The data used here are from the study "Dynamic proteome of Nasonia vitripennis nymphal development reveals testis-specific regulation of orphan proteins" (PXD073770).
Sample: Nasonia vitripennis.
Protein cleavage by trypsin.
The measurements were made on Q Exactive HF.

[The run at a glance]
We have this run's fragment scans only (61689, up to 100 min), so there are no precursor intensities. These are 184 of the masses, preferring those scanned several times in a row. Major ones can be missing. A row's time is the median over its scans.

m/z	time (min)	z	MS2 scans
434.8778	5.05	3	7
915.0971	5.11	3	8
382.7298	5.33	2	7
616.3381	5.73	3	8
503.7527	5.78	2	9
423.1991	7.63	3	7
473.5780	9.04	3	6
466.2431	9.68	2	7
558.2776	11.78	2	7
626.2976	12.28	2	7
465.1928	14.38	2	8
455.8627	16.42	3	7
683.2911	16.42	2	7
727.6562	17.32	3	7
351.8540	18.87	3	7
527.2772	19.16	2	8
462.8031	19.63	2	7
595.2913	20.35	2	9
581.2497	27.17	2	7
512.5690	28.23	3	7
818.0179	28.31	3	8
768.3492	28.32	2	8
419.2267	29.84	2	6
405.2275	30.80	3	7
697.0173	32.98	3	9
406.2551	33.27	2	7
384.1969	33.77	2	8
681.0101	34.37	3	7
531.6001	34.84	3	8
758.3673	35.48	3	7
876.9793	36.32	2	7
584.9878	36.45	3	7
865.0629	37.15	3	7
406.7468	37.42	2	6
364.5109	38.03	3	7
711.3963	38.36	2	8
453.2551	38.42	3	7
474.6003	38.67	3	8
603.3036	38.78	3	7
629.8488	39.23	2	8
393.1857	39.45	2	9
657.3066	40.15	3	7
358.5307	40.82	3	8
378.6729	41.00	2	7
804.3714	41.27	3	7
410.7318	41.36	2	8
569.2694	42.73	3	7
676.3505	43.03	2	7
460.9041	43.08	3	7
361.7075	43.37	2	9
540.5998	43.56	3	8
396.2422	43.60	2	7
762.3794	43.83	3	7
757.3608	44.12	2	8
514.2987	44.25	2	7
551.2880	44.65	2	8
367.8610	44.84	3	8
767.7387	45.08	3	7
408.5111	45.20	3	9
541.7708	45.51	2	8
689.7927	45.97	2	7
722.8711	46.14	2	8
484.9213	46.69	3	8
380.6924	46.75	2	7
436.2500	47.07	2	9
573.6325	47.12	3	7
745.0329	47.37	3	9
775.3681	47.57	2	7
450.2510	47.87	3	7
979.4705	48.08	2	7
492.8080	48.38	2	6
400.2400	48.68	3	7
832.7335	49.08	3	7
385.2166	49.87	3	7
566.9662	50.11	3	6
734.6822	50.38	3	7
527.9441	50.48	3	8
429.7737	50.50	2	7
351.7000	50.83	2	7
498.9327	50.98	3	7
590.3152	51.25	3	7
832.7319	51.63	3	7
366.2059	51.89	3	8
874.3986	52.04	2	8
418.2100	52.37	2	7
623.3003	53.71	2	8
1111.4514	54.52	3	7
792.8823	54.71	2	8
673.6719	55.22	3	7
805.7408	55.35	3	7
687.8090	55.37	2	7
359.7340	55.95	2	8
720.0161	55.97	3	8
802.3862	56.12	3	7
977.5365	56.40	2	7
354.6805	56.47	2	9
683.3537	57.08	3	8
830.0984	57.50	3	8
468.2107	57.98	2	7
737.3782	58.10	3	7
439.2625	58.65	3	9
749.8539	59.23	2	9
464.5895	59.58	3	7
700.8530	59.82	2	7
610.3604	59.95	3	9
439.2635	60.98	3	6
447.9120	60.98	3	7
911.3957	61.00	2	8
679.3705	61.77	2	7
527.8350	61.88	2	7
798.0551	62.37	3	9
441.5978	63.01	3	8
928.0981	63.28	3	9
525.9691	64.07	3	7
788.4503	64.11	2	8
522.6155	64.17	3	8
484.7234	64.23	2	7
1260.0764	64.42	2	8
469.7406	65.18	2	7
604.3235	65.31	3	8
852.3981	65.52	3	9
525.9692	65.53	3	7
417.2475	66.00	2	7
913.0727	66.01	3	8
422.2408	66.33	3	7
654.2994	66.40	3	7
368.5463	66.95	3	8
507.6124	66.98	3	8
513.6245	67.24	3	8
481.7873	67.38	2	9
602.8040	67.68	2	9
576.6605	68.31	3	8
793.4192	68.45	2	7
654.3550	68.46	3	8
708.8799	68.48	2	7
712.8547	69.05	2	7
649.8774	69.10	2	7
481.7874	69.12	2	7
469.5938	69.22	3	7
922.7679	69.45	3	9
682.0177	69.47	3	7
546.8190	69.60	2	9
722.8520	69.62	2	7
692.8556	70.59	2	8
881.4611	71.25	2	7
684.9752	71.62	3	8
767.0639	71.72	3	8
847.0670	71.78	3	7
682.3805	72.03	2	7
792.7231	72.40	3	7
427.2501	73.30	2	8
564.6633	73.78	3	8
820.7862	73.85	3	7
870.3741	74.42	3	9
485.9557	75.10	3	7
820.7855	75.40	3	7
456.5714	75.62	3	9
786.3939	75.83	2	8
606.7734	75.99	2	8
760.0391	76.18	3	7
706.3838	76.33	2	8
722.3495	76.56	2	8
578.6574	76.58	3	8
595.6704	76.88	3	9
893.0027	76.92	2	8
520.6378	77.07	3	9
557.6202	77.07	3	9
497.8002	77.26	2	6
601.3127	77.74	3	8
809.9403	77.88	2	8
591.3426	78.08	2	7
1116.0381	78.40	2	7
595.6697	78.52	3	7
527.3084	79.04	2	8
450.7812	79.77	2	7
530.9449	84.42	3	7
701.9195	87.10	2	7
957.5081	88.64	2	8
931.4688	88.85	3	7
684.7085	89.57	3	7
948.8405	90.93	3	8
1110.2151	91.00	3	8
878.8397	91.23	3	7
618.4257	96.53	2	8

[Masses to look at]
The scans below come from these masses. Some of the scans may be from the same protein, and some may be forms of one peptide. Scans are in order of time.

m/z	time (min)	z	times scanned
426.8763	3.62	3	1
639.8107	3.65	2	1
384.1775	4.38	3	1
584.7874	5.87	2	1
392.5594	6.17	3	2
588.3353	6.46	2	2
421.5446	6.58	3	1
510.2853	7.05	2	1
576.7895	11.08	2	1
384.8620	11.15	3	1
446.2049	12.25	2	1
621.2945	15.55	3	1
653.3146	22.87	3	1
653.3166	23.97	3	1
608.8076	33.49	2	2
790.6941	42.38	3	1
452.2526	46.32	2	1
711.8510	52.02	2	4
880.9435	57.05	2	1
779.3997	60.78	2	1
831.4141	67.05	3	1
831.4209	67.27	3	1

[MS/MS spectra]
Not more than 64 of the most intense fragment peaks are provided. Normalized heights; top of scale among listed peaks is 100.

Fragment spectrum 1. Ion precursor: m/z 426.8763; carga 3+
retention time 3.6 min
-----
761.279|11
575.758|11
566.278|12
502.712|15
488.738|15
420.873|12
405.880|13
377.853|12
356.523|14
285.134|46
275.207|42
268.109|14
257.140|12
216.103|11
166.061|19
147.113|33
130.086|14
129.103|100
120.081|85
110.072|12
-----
Likeliest peptide: FHEM[+15.9949]AEKDKK (prob. 99%)
Source protein: HMG box domain-containing protein (A0A7M7QCE3)
Peak labels:
129.103: y1-H2O+
120.081: Imm-F
285.134: b2+
275.207: y2+
147.113: y1+
488.738: y8-H2O++
502.712: b8++
130.086: y1-NH3+
257.140: a2+
110.072: Imm-H
566.278: y9++
377.853: y9+++
420.873: precursor-H2O+++

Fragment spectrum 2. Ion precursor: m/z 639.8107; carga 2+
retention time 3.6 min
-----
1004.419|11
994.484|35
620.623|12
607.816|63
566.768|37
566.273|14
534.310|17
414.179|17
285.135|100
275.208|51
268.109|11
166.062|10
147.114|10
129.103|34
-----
Same neutral mass as scan 1, in a different charge state and at about the same time. The peaks in common include that scan's b2+, y1+, y2+ and y9++.
Likeliest peptide: FHEM[+15.9949]AEKDKK (prob. 99%)
Source protein: HMG box domain-containing protein (A0A7M7QCE3)
Peak labels:
285.135: b2+
607.816: precursor-CH4SO++
275.208: y2+
566.768: b9++
994.484: y8+
129.103: y1-H2O+
414.179: b3+
566.273: y9++
1004.419: b8+
147.114: y1+

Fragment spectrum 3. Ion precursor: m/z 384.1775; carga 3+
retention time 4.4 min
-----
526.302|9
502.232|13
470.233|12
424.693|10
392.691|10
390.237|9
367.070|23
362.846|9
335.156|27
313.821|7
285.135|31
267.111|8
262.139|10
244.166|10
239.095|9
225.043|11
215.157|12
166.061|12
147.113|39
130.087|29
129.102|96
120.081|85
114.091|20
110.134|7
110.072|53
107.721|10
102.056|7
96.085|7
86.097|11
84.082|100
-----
Against scan 2, this peptide measures about 128.10 Da lighter. The peaks in common include that scan's b2+ and y1+. Moved by the same mass, divided by the ion's charge: scan 2's y9++ to 502.232 (y8++ here).
Likeliest peptide: FHEM[+15.9949]AEKDK (prob. 99%)
Source protein: HMG box domain-containing protein (A0A7M7QCE3)
Peak labels:
84.082: Imm-K-NH3
129.102: y1-H2O+
120.081: Imm-F
110.072: Imm-H
147.113: y1+
285.135: b2+
130.087: y1-NH3+
335.156: y8+++
502.232: y8++
470.233: y8-CH4SO++
424.693: y7-H2O++
262.139: y2+
362.846: precursor-CH4SO+++
390.237: y3+
102.056: Imm-E

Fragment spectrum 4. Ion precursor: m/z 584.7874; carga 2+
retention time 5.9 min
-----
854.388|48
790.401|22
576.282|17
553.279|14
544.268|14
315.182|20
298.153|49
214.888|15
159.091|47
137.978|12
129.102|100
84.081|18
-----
Likeliest peptide: WKTM[+15.9949]SDKEK (prob. 60%)
Source protein: HMG box domain-containing protein (A0A7M7QCE3), if the peptide is right
Peak labels:
129.102: y1-H2O+
298.153: b2-NH3+
854.388: y7+
159.091: Imm-W
315.182: b2+
84.081: Imm-K-NH3
576.282: precursor-NH3++

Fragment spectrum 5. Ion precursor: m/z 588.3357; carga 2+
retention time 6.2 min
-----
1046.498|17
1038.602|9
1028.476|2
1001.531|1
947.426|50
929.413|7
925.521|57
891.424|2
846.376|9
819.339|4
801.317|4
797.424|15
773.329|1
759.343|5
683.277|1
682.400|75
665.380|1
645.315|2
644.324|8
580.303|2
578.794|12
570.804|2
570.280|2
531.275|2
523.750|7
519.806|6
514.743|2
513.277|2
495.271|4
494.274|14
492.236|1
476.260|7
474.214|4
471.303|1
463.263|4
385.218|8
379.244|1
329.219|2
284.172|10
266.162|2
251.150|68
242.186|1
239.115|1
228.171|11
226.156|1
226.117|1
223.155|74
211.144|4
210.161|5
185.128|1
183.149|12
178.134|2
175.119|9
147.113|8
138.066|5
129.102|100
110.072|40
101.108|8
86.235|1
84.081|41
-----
Likeliest peptide: HIKDPNAPKR (prob. 99%)
Source protein: HMG box domain-containing protein (A0A7M7QCE3)
Peak labels:
682.400: y6+
223.155: a2+
251.150: b2+
925.521: y8+
84.081: Imm-K-NH3
110.072: Imm-H
797.424: y7+
494.274: b4+
1038.602: y9+
175.119: y1+
101.108: Imm-K
476.260: b4-H2O+
519.806: y9++
463.263: y8++
471.303: y4+
242.186: internal IK
226.156: internal PK
379.244: b3+
Likely interfering peptide: KVTSDMQTHK (2+), giving y1+ 147.113, b2+ 228.171, y2+ 284.172, b3+ 329.219, y3+ 385.218, y4+ 513.277, b5+ 531.275, y6+ 759.343, y7+ 846.376, b8+ 891.424, y8+ 947.426, b9+ 1028.476, y9+ 1046.498

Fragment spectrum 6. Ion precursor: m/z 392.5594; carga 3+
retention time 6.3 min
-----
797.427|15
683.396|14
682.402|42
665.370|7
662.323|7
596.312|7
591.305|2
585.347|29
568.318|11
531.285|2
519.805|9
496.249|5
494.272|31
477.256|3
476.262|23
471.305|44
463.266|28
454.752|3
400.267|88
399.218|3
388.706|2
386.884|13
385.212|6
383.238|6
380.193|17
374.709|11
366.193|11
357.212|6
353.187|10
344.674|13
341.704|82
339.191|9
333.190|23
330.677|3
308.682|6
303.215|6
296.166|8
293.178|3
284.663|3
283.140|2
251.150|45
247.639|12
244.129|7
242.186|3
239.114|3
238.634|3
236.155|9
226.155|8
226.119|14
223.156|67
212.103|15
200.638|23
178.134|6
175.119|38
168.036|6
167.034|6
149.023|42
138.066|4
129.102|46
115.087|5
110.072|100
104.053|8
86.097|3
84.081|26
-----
The same neutral mass as scan 5, in a different charge state and at about the same time. Shared peaks include that scan's b2+, b4+, y1+, y4+, y6+, y7+, y8++ and y9++.
Likeliest peptide: HIKDPNAPKR (prob. 99%)
Source protein: HMG box domain-containing protein (A0A7M7QCE3)
Peak labels:
110.072: Imm-H
400.267: y3+
341.704: y6++
223.156: a2+
251.150: b2+
471.305: y4+
682.402: y6+
175.119: y1+
494.272: b4+
585.347: y5+
463.266: y8++
84.081: Imm-K-NH3
200.638: y3++
333.190: y6-NH3++
476.262: b4-H2O+
380.193: b7-NH3++
212.103: internal PN
797.427: y7+
344.674: b6-NH3++
386.884: precursor-NH3+++
247.639: b4++
568.318: y5-NH3+
353.187: b6++
236.155: y4++
519.805: y9++
226.155: internal PK
296.166: b5++
244.129: internal KD
665.370: y6-NH3+
357.212: internal IKD
383.238: y3-NH3+
303.215: y2+
238.634: b4-H2O++
454.752: y8-NH3++
242.186: internal IK
86.097: Imm-L/I
293.178: y5++
399.218: y7++
284.663: y5-NH3++
283.140: internal PNA
388.706: b7++

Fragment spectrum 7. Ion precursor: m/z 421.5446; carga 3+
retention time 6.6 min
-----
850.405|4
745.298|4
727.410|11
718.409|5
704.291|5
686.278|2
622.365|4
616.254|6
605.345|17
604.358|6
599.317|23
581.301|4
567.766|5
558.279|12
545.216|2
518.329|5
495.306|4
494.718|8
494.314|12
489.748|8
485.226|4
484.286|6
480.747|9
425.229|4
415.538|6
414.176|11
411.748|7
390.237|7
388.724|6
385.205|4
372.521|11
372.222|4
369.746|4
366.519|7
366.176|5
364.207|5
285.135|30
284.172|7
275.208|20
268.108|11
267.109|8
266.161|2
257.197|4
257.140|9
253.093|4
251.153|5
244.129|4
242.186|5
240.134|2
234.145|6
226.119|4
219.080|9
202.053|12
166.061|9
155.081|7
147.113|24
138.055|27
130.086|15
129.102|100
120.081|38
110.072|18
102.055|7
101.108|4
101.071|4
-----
Against scan 2, the neutral mass is about 15.99 Da lighter. Shared peaks include that scan's b2+, b3+, y1+ and y2+. Moved by the same mass, divided by the ion's charge: that scan's y9++ to 558.279.
Likeliest peptide: FHEMAEKDKK (prob. 99%)
Source protein: HMG box domain-containing protein (A0A7M7QCE3)
Peak labels:
129.102: y1-H2O+
120.081: Imm-F
285.135: b2+
147.113: y1+
275.208: y2+
110.072: Imm-H
130.086: y1-NH3+
558.279: y9++
372.521: y9+++
414.176: b3+
257.140: a2+
480.747: y8-H2O++
489.748: y8++
494.718: b8++
390.237: y3+
102.055: Imm-E
415.538: precursor-H2O+++
616.254: b5+
718.409: y6+
251.153: y4-NH3++
518.329: y4+
257.197: y2-H2O+
372.222: y3-H2O+
745.298: b6+
101.108: Imm-K
425.229: y7++
545.216: b4+

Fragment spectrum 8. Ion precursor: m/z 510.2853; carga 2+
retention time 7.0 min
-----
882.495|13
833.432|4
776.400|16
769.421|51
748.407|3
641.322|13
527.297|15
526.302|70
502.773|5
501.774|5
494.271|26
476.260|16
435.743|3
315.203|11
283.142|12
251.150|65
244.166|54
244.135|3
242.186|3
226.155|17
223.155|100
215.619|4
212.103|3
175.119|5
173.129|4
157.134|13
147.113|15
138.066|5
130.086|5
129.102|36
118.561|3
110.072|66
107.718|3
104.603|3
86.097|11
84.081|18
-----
Against scan 6, the neutral mass is about 156.10 Da lighter. Shared peaks include that scan's b2+ and b4+. Shifted by that mass: that scan's y2+ to 147.113 (y1+ here), y3+ to 244.166 (y2+ here), y4+ to 315.203 (y3+ here), y6+ to 526.302 (y5+ here), y7+ to 641.322 (y6+ here).
Likeliest peptide: HIKDPNAPK (prob. 99%)
Source protein: HMG box domain-containing protein (A0A7M7QCE3)
Peak labels:
223.155: a2+
526.302: y5+
110.072: Imm-H
251.150: b2+
244.166: y2+
769.421: y7+
129.102: y1-H2O+
494.271: b4+
84.081: Imm-K-NH3
226.155: y2-H2O+
776.400: b7+
476.260: b4-H2O+
147.113: y1+
641.322: y6+
882.495: y8+
283.142: internal PNA
315.203: y3+
86.097: Imm-L/I
130.086: y1-NH3+
501.774: precursor-NH3++
212.103: internal PN
242.186: internal IK
748.407: a7+

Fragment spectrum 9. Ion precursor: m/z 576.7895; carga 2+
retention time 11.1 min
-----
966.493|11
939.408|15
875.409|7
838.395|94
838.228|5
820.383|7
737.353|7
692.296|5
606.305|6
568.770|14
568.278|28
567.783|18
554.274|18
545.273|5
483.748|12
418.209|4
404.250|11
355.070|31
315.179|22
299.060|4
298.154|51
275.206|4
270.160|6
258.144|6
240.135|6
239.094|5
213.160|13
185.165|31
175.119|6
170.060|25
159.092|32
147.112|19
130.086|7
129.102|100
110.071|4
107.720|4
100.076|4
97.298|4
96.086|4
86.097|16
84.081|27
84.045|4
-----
Likeliest peptide: WKTMSDKEK (prob. 99%)
Source protein: HMG box domain-containing protein (A0A7M7QCE3)
Peak labels:
129.102: y1-H2O+
838.395: y7+
298.154: b2-NH3+
159.092: Imm-W
568.278: precursor-NH3++
84.081: Imm-K-NH3
315.179: b2+
147.112: y1+
567.783: precursor-H2O++
483.748: y8++
966.493: y8+
404.250: y3+
820.383: y7-H2O+
737.353: y6+
130.086: y1-NH3+
606.305: y5+
258.144: y2-H2O+
84.045: Imm-E-H2O

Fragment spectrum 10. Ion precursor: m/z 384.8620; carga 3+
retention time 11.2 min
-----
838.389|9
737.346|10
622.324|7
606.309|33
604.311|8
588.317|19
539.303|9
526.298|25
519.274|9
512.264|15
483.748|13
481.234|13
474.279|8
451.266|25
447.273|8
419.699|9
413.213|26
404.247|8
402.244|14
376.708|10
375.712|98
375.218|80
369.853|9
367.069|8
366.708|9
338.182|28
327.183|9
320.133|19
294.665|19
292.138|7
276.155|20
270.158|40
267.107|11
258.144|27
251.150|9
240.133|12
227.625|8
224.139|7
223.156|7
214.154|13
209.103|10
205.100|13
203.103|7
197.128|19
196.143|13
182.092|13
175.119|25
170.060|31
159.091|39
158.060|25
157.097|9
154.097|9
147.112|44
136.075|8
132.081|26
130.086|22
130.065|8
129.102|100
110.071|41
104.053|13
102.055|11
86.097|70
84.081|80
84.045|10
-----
Same neutral mass as scan 9, at another charge and at about the same time. Shared peaks include scan 9's y1+, y3+, y5+, y6+, y7+ and y8++.
Likeliest peptide: WKTMSDKEK (prob. 99%)
Source protein: HMG box domain-containing protein (A0A7M7QCE3)
Peak labels:
129.102: y1-H2O+
84.081: Imm-K-NH3
147.112: y1+
159.091: Imm-W
606.309: y5+
258.144: y2-H2O+
130.086: y1-NH3+
276.155: y2+
104.053: Imm-M
483.748: y8++
102.055: Imm-E
737.346: y6+
84.045: Imm-E-H2O
838.389: y7+
419.699: y7++
519.274: y4+
404.247: y3+

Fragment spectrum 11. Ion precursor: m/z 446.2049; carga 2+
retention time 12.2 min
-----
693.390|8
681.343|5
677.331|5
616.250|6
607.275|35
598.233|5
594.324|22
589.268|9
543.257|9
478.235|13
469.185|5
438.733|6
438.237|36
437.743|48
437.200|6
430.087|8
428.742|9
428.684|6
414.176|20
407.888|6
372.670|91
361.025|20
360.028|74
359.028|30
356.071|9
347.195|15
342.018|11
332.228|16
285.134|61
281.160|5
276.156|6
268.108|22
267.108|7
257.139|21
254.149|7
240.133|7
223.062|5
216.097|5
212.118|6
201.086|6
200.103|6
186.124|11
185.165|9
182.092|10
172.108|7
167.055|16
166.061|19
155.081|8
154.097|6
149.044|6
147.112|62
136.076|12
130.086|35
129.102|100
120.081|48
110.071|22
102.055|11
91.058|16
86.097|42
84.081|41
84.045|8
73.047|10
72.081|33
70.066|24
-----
Compared with scan 7, the neutral mass is about 371.22 Da lighter. The peaks in common include scan 7's b2+, b3+, b5+ and y1+. Shifted by that mass, divided by the ion's charge: that scan's y6+ to 347.195 (y3+ here), y9++ to 372.670 (y6++ here).
Likeliest peptide: FHEMAEK (prob. 99%)
Source protein: HMG box domain-containing protein (A0A7M7QCE3)
Peak labels:
129.102: y1-H2O+
372.670: y6++
147.112: y1+
285.134: b2+
120.081: Imm-F
84.081: Imm-K-NH3
607.275: y5+
130.086: y1-NH3+
110.071: Imm-H
257.139: a2+
414.176: b3+
347.195: y3+
478.235: y4+
102.055: Imm-E
589.268: y5-H2O+
84.045: Imm-E-H2O
276.156: y2+
616.250: b5+
437.200: precursor-H2O++
469.185: internal HEMA

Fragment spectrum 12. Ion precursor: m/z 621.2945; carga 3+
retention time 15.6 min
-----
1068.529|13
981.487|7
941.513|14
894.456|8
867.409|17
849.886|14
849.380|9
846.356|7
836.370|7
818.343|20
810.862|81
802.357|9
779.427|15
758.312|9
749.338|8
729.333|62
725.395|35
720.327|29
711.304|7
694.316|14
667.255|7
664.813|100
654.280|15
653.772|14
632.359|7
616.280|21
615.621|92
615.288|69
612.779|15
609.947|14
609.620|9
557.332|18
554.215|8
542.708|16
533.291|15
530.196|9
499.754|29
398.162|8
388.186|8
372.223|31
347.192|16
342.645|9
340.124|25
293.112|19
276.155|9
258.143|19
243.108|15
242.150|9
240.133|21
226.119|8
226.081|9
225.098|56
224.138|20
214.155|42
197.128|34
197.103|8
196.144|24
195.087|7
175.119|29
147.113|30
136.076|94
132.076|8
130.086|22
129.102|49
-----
Likeliest peptide: QLYESQDSAHRAEAEK (prob. 99%)
Source protein: Importin N-terminal domain-containing protein (100122978, A0A7M7M790)
Peak labels:
664.813: y12++
136.076: Imm-Y
615.621: precursor-NH3+++
810.862: y14++
615.288: precursor-H2O+++
729.333: y13++
129.102: y1-H2O+
214.155: a2+
147.113: y1+
499.754: y9++
720.327: y13-H2O++
130.086: y1-NH3+
224.138: b2-H2O+
258.143: y2-H2O+
293.112: internal YE
867.409: y15++
347.192: y3+
612.779: y11-NH3++
849.886: b15-H2O++ isotope
276.155: y2+
802.357: y14-NH3++
242.150: b2+
849.380: b15-H2O++
388.186: b3-NH3+
749.338: b6+
846.356: b7-H2O+

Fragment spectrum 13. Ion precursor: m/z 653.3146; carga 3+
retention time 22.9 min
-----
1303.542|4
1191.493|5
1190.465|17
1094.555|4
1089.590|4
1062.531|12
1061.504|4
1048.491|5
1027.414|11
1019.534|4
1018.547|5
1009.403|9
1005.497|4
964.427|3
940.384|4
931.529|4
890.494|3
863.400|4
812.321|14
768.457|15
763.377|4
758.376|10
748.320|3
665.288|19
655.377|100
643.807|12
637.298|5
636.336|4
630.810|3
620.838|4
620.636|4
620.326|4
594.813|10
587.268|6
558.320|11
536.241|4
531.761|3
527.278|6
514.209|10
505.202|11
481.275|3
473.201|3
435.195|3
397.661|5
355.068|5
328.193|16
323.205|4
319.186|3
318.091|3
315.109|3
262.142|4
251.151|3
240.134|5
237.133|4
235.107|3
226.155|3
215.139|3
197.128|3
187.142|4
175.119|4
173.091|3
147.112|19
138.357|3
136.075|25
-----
Likeliest peptide: RYDTEM[+15.9949]QSYIPPKGEK (prob. 99%)
Source protein: HMG box domain-containing protein (A0A7M7QCE3)
Peak labels:
655.377: y6+
136.075: Imm-Y
665.288: b5+
147.112: y1+
1190.465: b9+
328.193: y6++
768.457: y7+
812.321: b6+
558.320: y5+
1027.414: b8+
505.202: b8-H2O++
514.209: b8++
1009.403: b8-H2O+
1018.547: y9+
397.661: b6-H2O++
940.384: b7+
323.205: internal PPK
931.529: y8+
1303.542: b10+
536.241: b4+
435.195: b3+
748.320: b6-CH4SO+
319.186: y6-H2O++
226.155: internal PK

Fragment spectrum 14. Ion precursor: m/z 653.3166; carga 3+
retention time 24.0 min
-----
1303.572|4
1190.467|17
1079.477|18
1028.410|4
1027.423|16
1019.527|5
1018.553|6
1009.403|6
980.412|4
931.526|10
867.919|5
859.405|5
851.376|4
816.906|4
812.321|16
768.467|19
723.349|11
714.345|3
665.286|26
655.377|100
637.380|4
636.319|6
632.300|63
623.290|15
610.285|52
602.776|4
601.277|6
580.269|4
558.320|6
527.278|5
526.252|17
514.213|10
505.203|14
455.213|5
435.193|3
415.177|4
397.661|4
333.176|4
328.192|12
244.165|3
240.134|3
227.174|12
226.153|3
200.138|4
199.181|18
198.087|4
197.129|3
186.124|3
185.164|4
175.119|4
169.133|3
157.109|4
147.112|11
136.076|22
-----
Same precursor as scan 13. The peaks in common include scan 13's b9+, y1+, y5+, y6+, y6++, y7+, y8+ and y9+.
Likeliest peptide: RYDTEM[+15.9949]QSYIPPKGEK (prob. 99%)
Source protein: HMG box domain-containing protein (A0A7M7QCE3)
Peak labels:
655.377: y6+
665.286: b5+
136.076: Imm-Y
768.467: y7+
1190.467: b9+
1027.423: b8+
812.321: b6+
505.203: b8-H2O++
328.192: y6++
147.112: y1+
514.213: b8++
931.526: y8+
558.320: y5+
1018.553: y9+
601.277: y15+++
1009.403: b8-H2O+
1303.572: b10+
333.176: y3+
397.661: b6-H2O++
226.153: internal PK
435.193: b3+
186.124: internal KG

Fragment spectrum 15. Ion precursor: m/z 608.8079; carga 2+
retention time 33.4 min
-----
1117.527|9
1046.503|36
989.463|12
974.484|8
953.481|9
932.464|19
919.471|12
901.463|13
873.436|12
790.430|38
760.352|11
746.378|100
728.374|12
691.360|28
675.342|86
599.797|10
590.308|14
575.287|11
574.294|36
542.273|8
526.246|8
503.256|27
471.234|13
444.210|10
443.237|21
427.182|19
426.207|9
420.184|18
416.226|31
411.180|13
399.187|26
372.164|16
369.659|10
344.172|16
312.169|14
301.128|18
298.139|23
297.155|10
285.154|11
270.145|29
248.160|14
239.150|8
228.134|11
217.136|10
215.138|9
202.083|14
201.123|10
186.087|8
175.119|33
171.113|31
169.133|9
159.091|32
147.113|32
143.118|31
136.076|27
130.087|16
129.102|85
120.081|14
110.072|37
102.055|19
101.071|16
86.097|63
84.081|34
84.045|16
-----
Likeliest peptide: VAGGWATASPGSR (prob. 99%)
Source protein: HMG box domain-containing protein (A0A7M7QCE3)
Peak labels:
746.378: y8+
675.342: y7+
1046.503: y11+
574.294: y6+
175.119: y1+
159.091: Imm-W
143.118: a2+
171.113: b2+
416.226: y4+
503.256: y5+
443.237: a5+
932.464: y9+
301.128: internal GGW
372.164: internal AGGW
471.234: b5+
728.374: y8-H2O+
228.134: b3+
285.154: b4+
599.797: precursor-H2O++
1117.527: y12+
542.273: b6+
186.087: internal AGG

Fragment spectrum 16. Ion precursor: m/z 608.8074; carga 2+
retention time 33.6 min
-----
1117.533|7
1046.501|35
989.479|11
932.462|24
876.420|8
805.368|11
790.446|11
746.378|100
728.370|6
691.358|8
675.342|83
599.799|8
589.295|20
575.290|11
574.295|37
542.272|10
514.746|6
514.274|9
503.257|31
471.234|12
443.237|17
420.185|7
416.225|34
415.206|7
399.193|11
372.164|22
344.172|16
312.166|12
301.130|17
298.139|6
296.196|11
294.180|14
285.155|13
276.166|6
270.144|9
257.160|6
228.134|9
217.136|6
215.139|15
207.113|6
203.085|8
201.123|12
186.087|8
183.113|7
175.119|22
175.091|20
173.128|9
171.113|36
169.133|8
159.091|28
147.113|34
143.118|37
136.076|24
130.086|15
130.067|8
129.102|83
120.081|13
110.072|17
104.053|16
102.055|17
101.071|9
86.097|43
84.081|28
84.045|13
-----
Same precursor as scan 15 and at about the same time. Recurring here: scan 15's y4+, y5+, y6+, y7+, y8+, y9+, y11+ and y12+.
Likeliest peptide: VAGGWATASPGSR (prob. 99%)
Source protein: HMG box domain-containing protein (A0A7M7QCE3)
Peak labels:
746.378: y8+
675.342: y7+
574.295: y6+
143.118: a2+
171.113: b2+
1046.501: y11+
416.225: y4+
503.257: y5+
159.091: Imm-W
932.462: y9+
175.119: y1+
372.164: internal AGGW
301.130: internal GGW
443.237: a5+
285.155: b4+
471.234: b5+
989.479: y10+
542.272: b6+
228.134: b3+
514.274: a6+
599.799: precursor-H2O++
186.087: internal AGG
1117.533: y12+
257.160: a4+
514.746: y11-H2O++
728.370: y8-H2O+

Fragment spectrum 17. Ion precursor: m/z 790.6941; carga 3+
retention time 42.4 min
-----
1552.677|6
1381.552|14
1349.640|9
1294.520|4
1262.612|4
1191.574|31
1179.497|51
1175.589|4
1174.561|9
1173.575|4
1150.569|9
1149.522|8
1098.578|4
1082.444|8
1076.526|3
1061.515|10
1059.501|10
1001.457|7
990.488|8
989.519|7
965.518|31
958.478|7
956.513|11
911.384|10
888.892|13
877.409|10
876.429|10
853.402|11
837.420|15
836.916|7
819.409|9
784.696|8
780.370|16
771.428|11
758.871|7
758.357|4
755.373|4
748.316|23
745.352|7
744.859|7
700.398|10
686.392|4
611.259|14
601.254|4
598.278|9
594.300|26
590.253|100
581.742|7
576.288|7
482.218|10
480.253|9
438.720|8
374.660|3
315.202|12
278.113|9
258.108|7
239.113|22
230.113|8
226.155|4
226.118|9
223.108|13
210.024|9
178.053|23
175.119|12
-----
Likeliest peptide: HTLQNPQGLSDPGNYHEFC[+57.0215]R (prob. 99%)
Source protein: Importin N-terminal domain-containing protein (100122978, A0A7M7M790)
Peak labels:
590.253: y9++
1179.497: y9+
1191.574: b11+
594.300: b5+
748.316: y5+
239.113: b2+
1381.552: y11+
611.259: y4+
888.892: y15++
175.119: y1+
911.384: y6+
876.429: b8+
482.218: y3+
598.278: internal PQGLSD
1174.561: b11-NH3+
480.253: b4+
226.118: internal PQ
278.113: internal NY
819.409: b7+
1082.444: y8+
784.696: precursor-H2O+++
438.720: b8++
989.519: b9+
581.742: y9-NH3++
576.288: b5-H2O+
1173.575: b11-H2O+
1294.520: y10+
374.660: y5++

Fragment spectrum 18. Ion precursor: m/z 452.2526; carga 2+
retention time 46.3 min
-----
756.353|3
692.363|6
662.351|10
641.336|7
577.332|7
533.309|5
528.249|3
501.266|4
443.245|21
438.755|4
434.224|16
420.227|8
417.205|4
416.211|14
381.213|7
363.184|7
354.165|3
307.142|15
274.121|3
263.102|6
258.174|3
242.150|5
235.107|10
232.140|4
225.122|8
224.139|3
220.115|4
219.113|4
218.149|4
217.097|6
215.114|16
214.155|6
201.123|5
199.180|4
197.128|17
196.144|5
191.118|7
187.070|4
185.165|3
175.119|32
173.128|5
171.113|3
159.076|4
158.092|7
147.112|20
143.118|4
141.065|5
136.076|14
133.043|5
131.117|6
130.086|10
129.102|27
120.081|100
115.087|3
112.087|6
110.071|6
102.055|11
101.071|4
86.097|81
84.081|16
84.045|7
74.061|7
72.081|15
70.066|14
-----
Likeliest peptide: QLELLC[+57.0215]K (prob. 99%)
Source protein: Importin N-terminal domain-containing protein (100122978, A0A7M7M790)
Peak labels:
86.097: Imm-L/I
129.102: y1-H2O+
443.245: precursor-H2O++
147.112: y1+
84.081: Imm-K-NH3
307.142: y2+
102.055: Imm-E
130.086: y1-NH3+
662.351: y5+
420.227: y3+
225.122: b2-NH3+
84.045: Imm-E-H2O
214.155: a2+
533.309: y4+
133.043: Imm-C(cam)
242.150: b2+
101.071: a1+
224.139: b2-H2O+
354.165: b3-NH3+

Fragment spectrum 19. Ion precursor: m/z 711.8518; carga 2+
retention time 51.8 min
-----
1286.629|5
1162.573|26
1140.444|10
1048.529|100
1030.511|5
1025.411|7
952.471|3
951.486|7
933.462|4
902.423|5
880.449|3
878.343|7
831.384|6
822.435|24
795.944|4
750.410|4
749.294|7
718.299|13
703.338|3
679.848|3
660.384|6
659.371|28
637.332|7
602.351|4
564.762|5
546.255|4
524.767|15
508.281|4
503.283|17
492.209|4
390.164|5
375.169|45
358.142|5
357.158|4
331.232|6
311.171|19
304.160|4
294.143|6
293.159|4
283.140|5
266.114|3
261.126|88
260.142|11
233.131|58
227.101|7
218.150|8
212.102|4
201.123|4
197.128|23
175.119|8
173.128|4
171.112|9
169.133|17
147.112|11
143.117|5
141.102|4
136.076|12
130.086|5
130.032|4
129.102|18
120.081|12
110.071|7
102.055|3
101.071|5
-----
Likeliest peptide: M[+15.9949]LNPEYGVGDIAK (prob. 99%)
Source protein: HMG box domain-containing protein (A0A7M7QCE3)
Peak labels:
1048.529: y10+
261.126: b2+
233.131: a2+
375.169: b3+
659.371: y7+
1162.573: y11+
822.435: y8+
197.128: b2-CH4SO+
311.171: b3-CH4SO+
129.102: y1-H2O+
503.283: y5+
524.767: y10++
136.076: Imm-Y
147.112: y1+
218.150: y2+
227.101: internal PE
951.486: y9+
331.232: y3+
1030.511: y10-H2O+
130.086: y1-NH3+
358.142: b3-NH3+
390.164: internal PEY
212.102: internal NP
357.158: b3-H2O+
602.351: y6+
546.255: internal PEYGV
933.462: y9-H2O+
201.123: y2-NH3+
703.338: precursor-NH3++
102.055: Imm-E
679.848: precursor-CH4SO++

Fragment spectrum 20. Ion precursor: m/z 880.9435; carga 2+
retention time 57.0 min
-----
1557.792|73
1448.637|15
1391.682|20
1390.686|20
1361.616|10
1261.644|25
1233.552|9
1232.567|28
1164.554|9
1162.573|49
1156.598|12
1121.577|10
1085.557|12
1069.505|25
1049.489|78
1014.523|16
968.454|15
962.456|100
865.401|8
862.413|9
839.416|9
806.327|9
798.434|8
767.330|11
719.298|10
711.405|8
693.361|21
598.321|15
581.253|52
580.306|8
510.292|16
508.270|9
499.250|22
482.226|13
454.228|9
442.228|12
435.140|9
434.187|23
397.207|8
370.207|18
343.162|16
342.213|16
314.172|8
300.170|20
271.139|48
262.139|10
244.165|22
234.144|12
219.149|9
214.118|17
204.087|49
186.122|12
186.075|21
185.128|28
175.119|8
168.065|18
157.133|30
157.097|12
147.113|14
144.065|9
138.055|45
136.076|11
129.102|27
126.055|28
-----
Likeliest peptide: no peptide assigned

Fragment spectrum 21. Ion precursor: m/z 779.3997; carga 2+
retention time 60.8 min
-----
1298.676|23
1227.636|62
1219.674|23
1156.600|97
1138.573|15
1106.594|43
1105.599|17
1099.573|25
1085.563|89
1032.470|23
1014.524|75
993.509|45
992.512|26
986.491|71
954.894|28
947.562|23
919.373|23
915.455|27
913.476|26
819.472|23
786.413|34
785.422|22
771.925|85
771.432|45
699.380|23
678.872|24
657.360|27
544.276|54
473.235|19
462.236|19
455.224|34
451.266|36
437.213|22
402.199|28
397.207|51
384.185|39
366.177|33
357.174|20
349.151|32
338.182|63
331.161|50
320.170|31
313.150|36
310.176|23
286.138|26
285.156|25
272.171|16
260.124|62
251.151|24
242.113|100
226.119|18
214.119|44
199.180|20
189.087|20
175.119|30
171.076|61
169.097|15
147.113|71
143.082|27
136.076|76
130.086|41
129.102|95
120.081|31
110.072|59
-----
Likeliest peptide: STAAAAATQQLFSYK (prob. 99%)
Source protein: HMG box domain-containing protein (A0A7M7QCE3)
Peak labels:
242.113: b3-H2O+
1156.600: y10+
129.102: y1-H2O+
1085.563: y9+
136.076: Imm-Y
1014.524: b11+
147.113: y1+
1227.636: y11+
260.124: b3+
171.076: b2-H2O+
544.276: b7+
397.207: y3+
331.161: b4+
214.119: internal AAA
130.086: y1-NH3+
384.185: b5-H2O+
313.150: b4-H2O+
455.224: b6-H2O+
120.081: Imm-F
402.199: b5+
143.082: internal AA
657.360: y5+
913.476: y7+
285.156: internal AAAA
310.176: y2+
1298.676: y12+
785.422: y6+
189.087: b2+
473.235: b6+

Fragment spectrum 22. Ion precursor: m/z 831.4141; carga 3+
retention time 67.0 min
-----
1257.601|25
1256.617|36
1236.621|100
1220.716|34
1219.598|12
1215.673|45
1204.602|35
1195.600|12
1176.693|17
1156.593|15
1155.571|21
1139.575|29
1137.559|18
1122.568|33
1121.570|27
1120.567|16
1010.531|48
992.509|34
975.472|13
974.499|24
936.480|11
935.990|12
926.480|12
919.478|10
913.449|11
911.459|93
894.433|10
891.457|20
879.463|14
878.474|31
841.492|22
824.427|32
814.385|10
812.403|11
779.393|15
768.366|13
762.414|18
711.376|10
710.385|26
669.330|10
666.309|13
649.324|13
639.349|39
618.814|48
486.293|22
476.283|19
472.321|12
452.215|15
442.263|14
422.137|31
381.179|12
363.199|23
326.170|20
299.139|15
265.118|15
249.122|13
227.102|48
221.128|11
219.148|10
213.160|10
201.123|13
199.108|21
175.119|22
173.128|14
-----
Likeliest peptide: ATEPHLLETYTPEVSNAYITSR (prob. 99%)
Source protein: Importin N-terminal domain-containing protein (100122978, A0A7M7M790)
Peak labels:
1236.621: y11+
911.459: y8+
618.814: y11++
1010.531: y9+
227.102: internal EP
639.349: y5+
1256.617: b11+
992.509: b9+
824.427: y7+
1139.575: y10+
710.385: y6+
974.499: b9-H2O+
363.199: y3+
175.119: y1+
199.108: internal TP
1155.571: b10+
891.457: b8+
326.170: internal PEV
476.283: y4+
1137.559: b10-H2O+
762.414: b7+
265.118: internal TY
649.324: b6+
1219.598: y11-NH3+
381.179: b4-H2O+
913.449: y16-H2O++
894.433: y8-NH3+
Likely interfering peptide: EYM[+15.9949]VNNLIDVASM[+15.9949]K (2+), giving y4+ 452.215, y6+ 666.309, y7+ 779.393, y10+ 1120.567

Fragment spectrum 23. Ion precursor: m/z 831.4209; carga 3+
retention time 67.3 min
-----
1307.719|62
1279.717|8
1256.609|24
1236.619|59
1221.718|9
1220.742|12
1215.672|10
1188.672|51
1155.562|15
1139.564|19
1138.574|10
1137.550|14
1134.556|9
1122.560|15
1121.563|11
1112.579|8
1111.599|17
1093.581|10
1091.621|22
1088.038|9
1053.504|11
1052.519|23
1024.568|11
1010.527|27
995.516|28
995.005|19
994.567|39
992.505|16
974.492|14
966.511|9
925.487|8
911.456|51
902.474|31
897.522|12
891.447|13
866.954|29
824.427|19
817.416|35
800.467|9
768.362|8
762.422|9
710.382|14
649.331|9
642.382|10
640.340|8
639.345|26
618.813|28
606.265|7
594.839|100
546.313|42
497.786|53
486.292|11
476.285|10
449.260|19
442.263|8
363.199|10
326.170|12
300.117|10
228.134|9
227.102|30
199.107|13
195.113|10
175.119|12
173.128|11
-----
Same precursor as scan 22 and at about the same time. The peaks in common include scan 22's y5+, y6+, y7+, y8+, y9+, y10+, y11+ and y11++.
Likeliest peptide: ATEPHLLETYTPEVSNAYITSR (prob. 90%)
Source protein: Importin N-terminal domain-containing protein (100122978, A0A7M7M790)
Peak labels:
1236.619: y11+
911.456: y8+
618.813: y11++
1010.527: y9+
639.345: y5+
1256.609: b11+
824.427: y7+
1139.564: y10+
992.505: b9+
1155.562: b10+
710.382: y6+
1137.550: b10-H2O+
974.492: b9-H2O+
891.447: b8+
326.170: internal PEV
175.119: y1+
1121.563: y10-H2O+
363.199: y3+
476.285: y4+
649.331: b6+
762.422: b7+

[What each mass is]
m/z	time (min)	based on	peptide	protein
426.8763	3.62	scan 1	FHEM[+15.9949]AEKDKK	HMG box domain-containing protein (A0A7M7QCE3)
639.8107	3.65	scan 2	FHEM[+15.9949]AEKDKK	HMG box domain-containing protein (A0A7M7QCE3)
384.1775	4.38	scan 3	FHEM[+15.9949]AEKDK	HMG box domain-containing protein (A0A7M7QCE3)
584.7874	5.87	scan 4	WKTM[+15.9949]SDKEK (uncertain)	HMG box domain-containing protein (A0A7M7QCE3), if the peptide is right
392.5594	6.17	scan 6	HIKDPNAPKR	HMG box domain-containing protein (A0A7M7QCE3)
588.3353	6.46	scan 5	HIKDPNAPKR	HMG box domain-containing protein (A0A7M7QCE3)
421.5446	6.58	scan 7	FHEMAEKDKK	HMG box domain-containing protein (A0A7M7QCE3)
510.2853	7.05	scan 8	HIKDPNAPK	HMG box domain-containing protein (A0A7M7QCE3)
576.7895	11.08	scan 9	WKTMSDKEK	HMG box domain-containing protein (A0A7M7QCE3)
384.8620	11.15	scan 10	WKTMSDKEK	HMG box domain-containing protein (A0A7M7QCE3)
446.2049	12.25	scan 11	FHEMAEK	HMG box domain-containing protein (A0A7M7QCE3)
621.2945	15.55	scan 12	QLYESQDSAHRAEAEK	Importin N-terminal domain-containing protein (A0A7M7M790)
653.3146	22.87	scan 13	RYDTEM[+15.9949]QSYIPPKGEK	HMG box domain-containing protein (A0A7M7QCE3)
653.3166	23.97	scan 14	RYDTEM[+15.9949]QSYIPPKGEK	HMG box domain-containing protein (A0A7M7QCE3)
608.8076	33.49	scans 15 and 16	VAGGWATASPGSR	HMG box domain-containing protein (A0A7M7QCE3)
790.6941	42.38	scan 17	HTLQNPQGLSDPGNYHEFC[+57.0215]R	Importin N-terminal domain-containing protein (A0A7M7M790)
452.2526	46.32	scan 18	QLELLC[+57.0215]K	Importin N-terminal domain-containing protein (A0A7M7M790)
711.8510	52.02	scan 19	M[+15.9949]LNPEYGVGDIAK	HMG box domain-containing protein (A0A7M7QCE3)
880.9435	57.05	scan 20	not assigned	-
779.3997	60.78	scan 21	STAAAAATQQLFSYK	HMG box domain-containing protein (A0A7M7QCE3)
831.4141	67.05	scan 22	ATEPHLLETYTPEVSNAYITSR	Importin N-terminal domain-containing protein (A0A7M7M790)
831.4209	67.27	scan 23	ATEPHLLETYTPEVSNAYITSR	Importin N-terminal domain-containing protein (A0A7M7M790)

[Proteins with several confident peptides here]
- Scans 1, 2, 3, 5, 6, 7, 8, 9, 10, 11, 13, 14, 15, 16, 19 and 21: 10 peptides of HMG box domain-containing protein (A0A7M7QCE3). These scans cover residues 7-19, 117-131, 289-297, 300-325, 335-344 and 362-374 of its 442 residues. Scan 4 may belong here too.
- Scans 12, 17, 18, 22 and 23: 4 peptides of Importin N-terminal domain-containing protein (100122978, A0A7M7M790). These scans cover residues 9-31, 317-336 and 400-421 of its 1108 residues.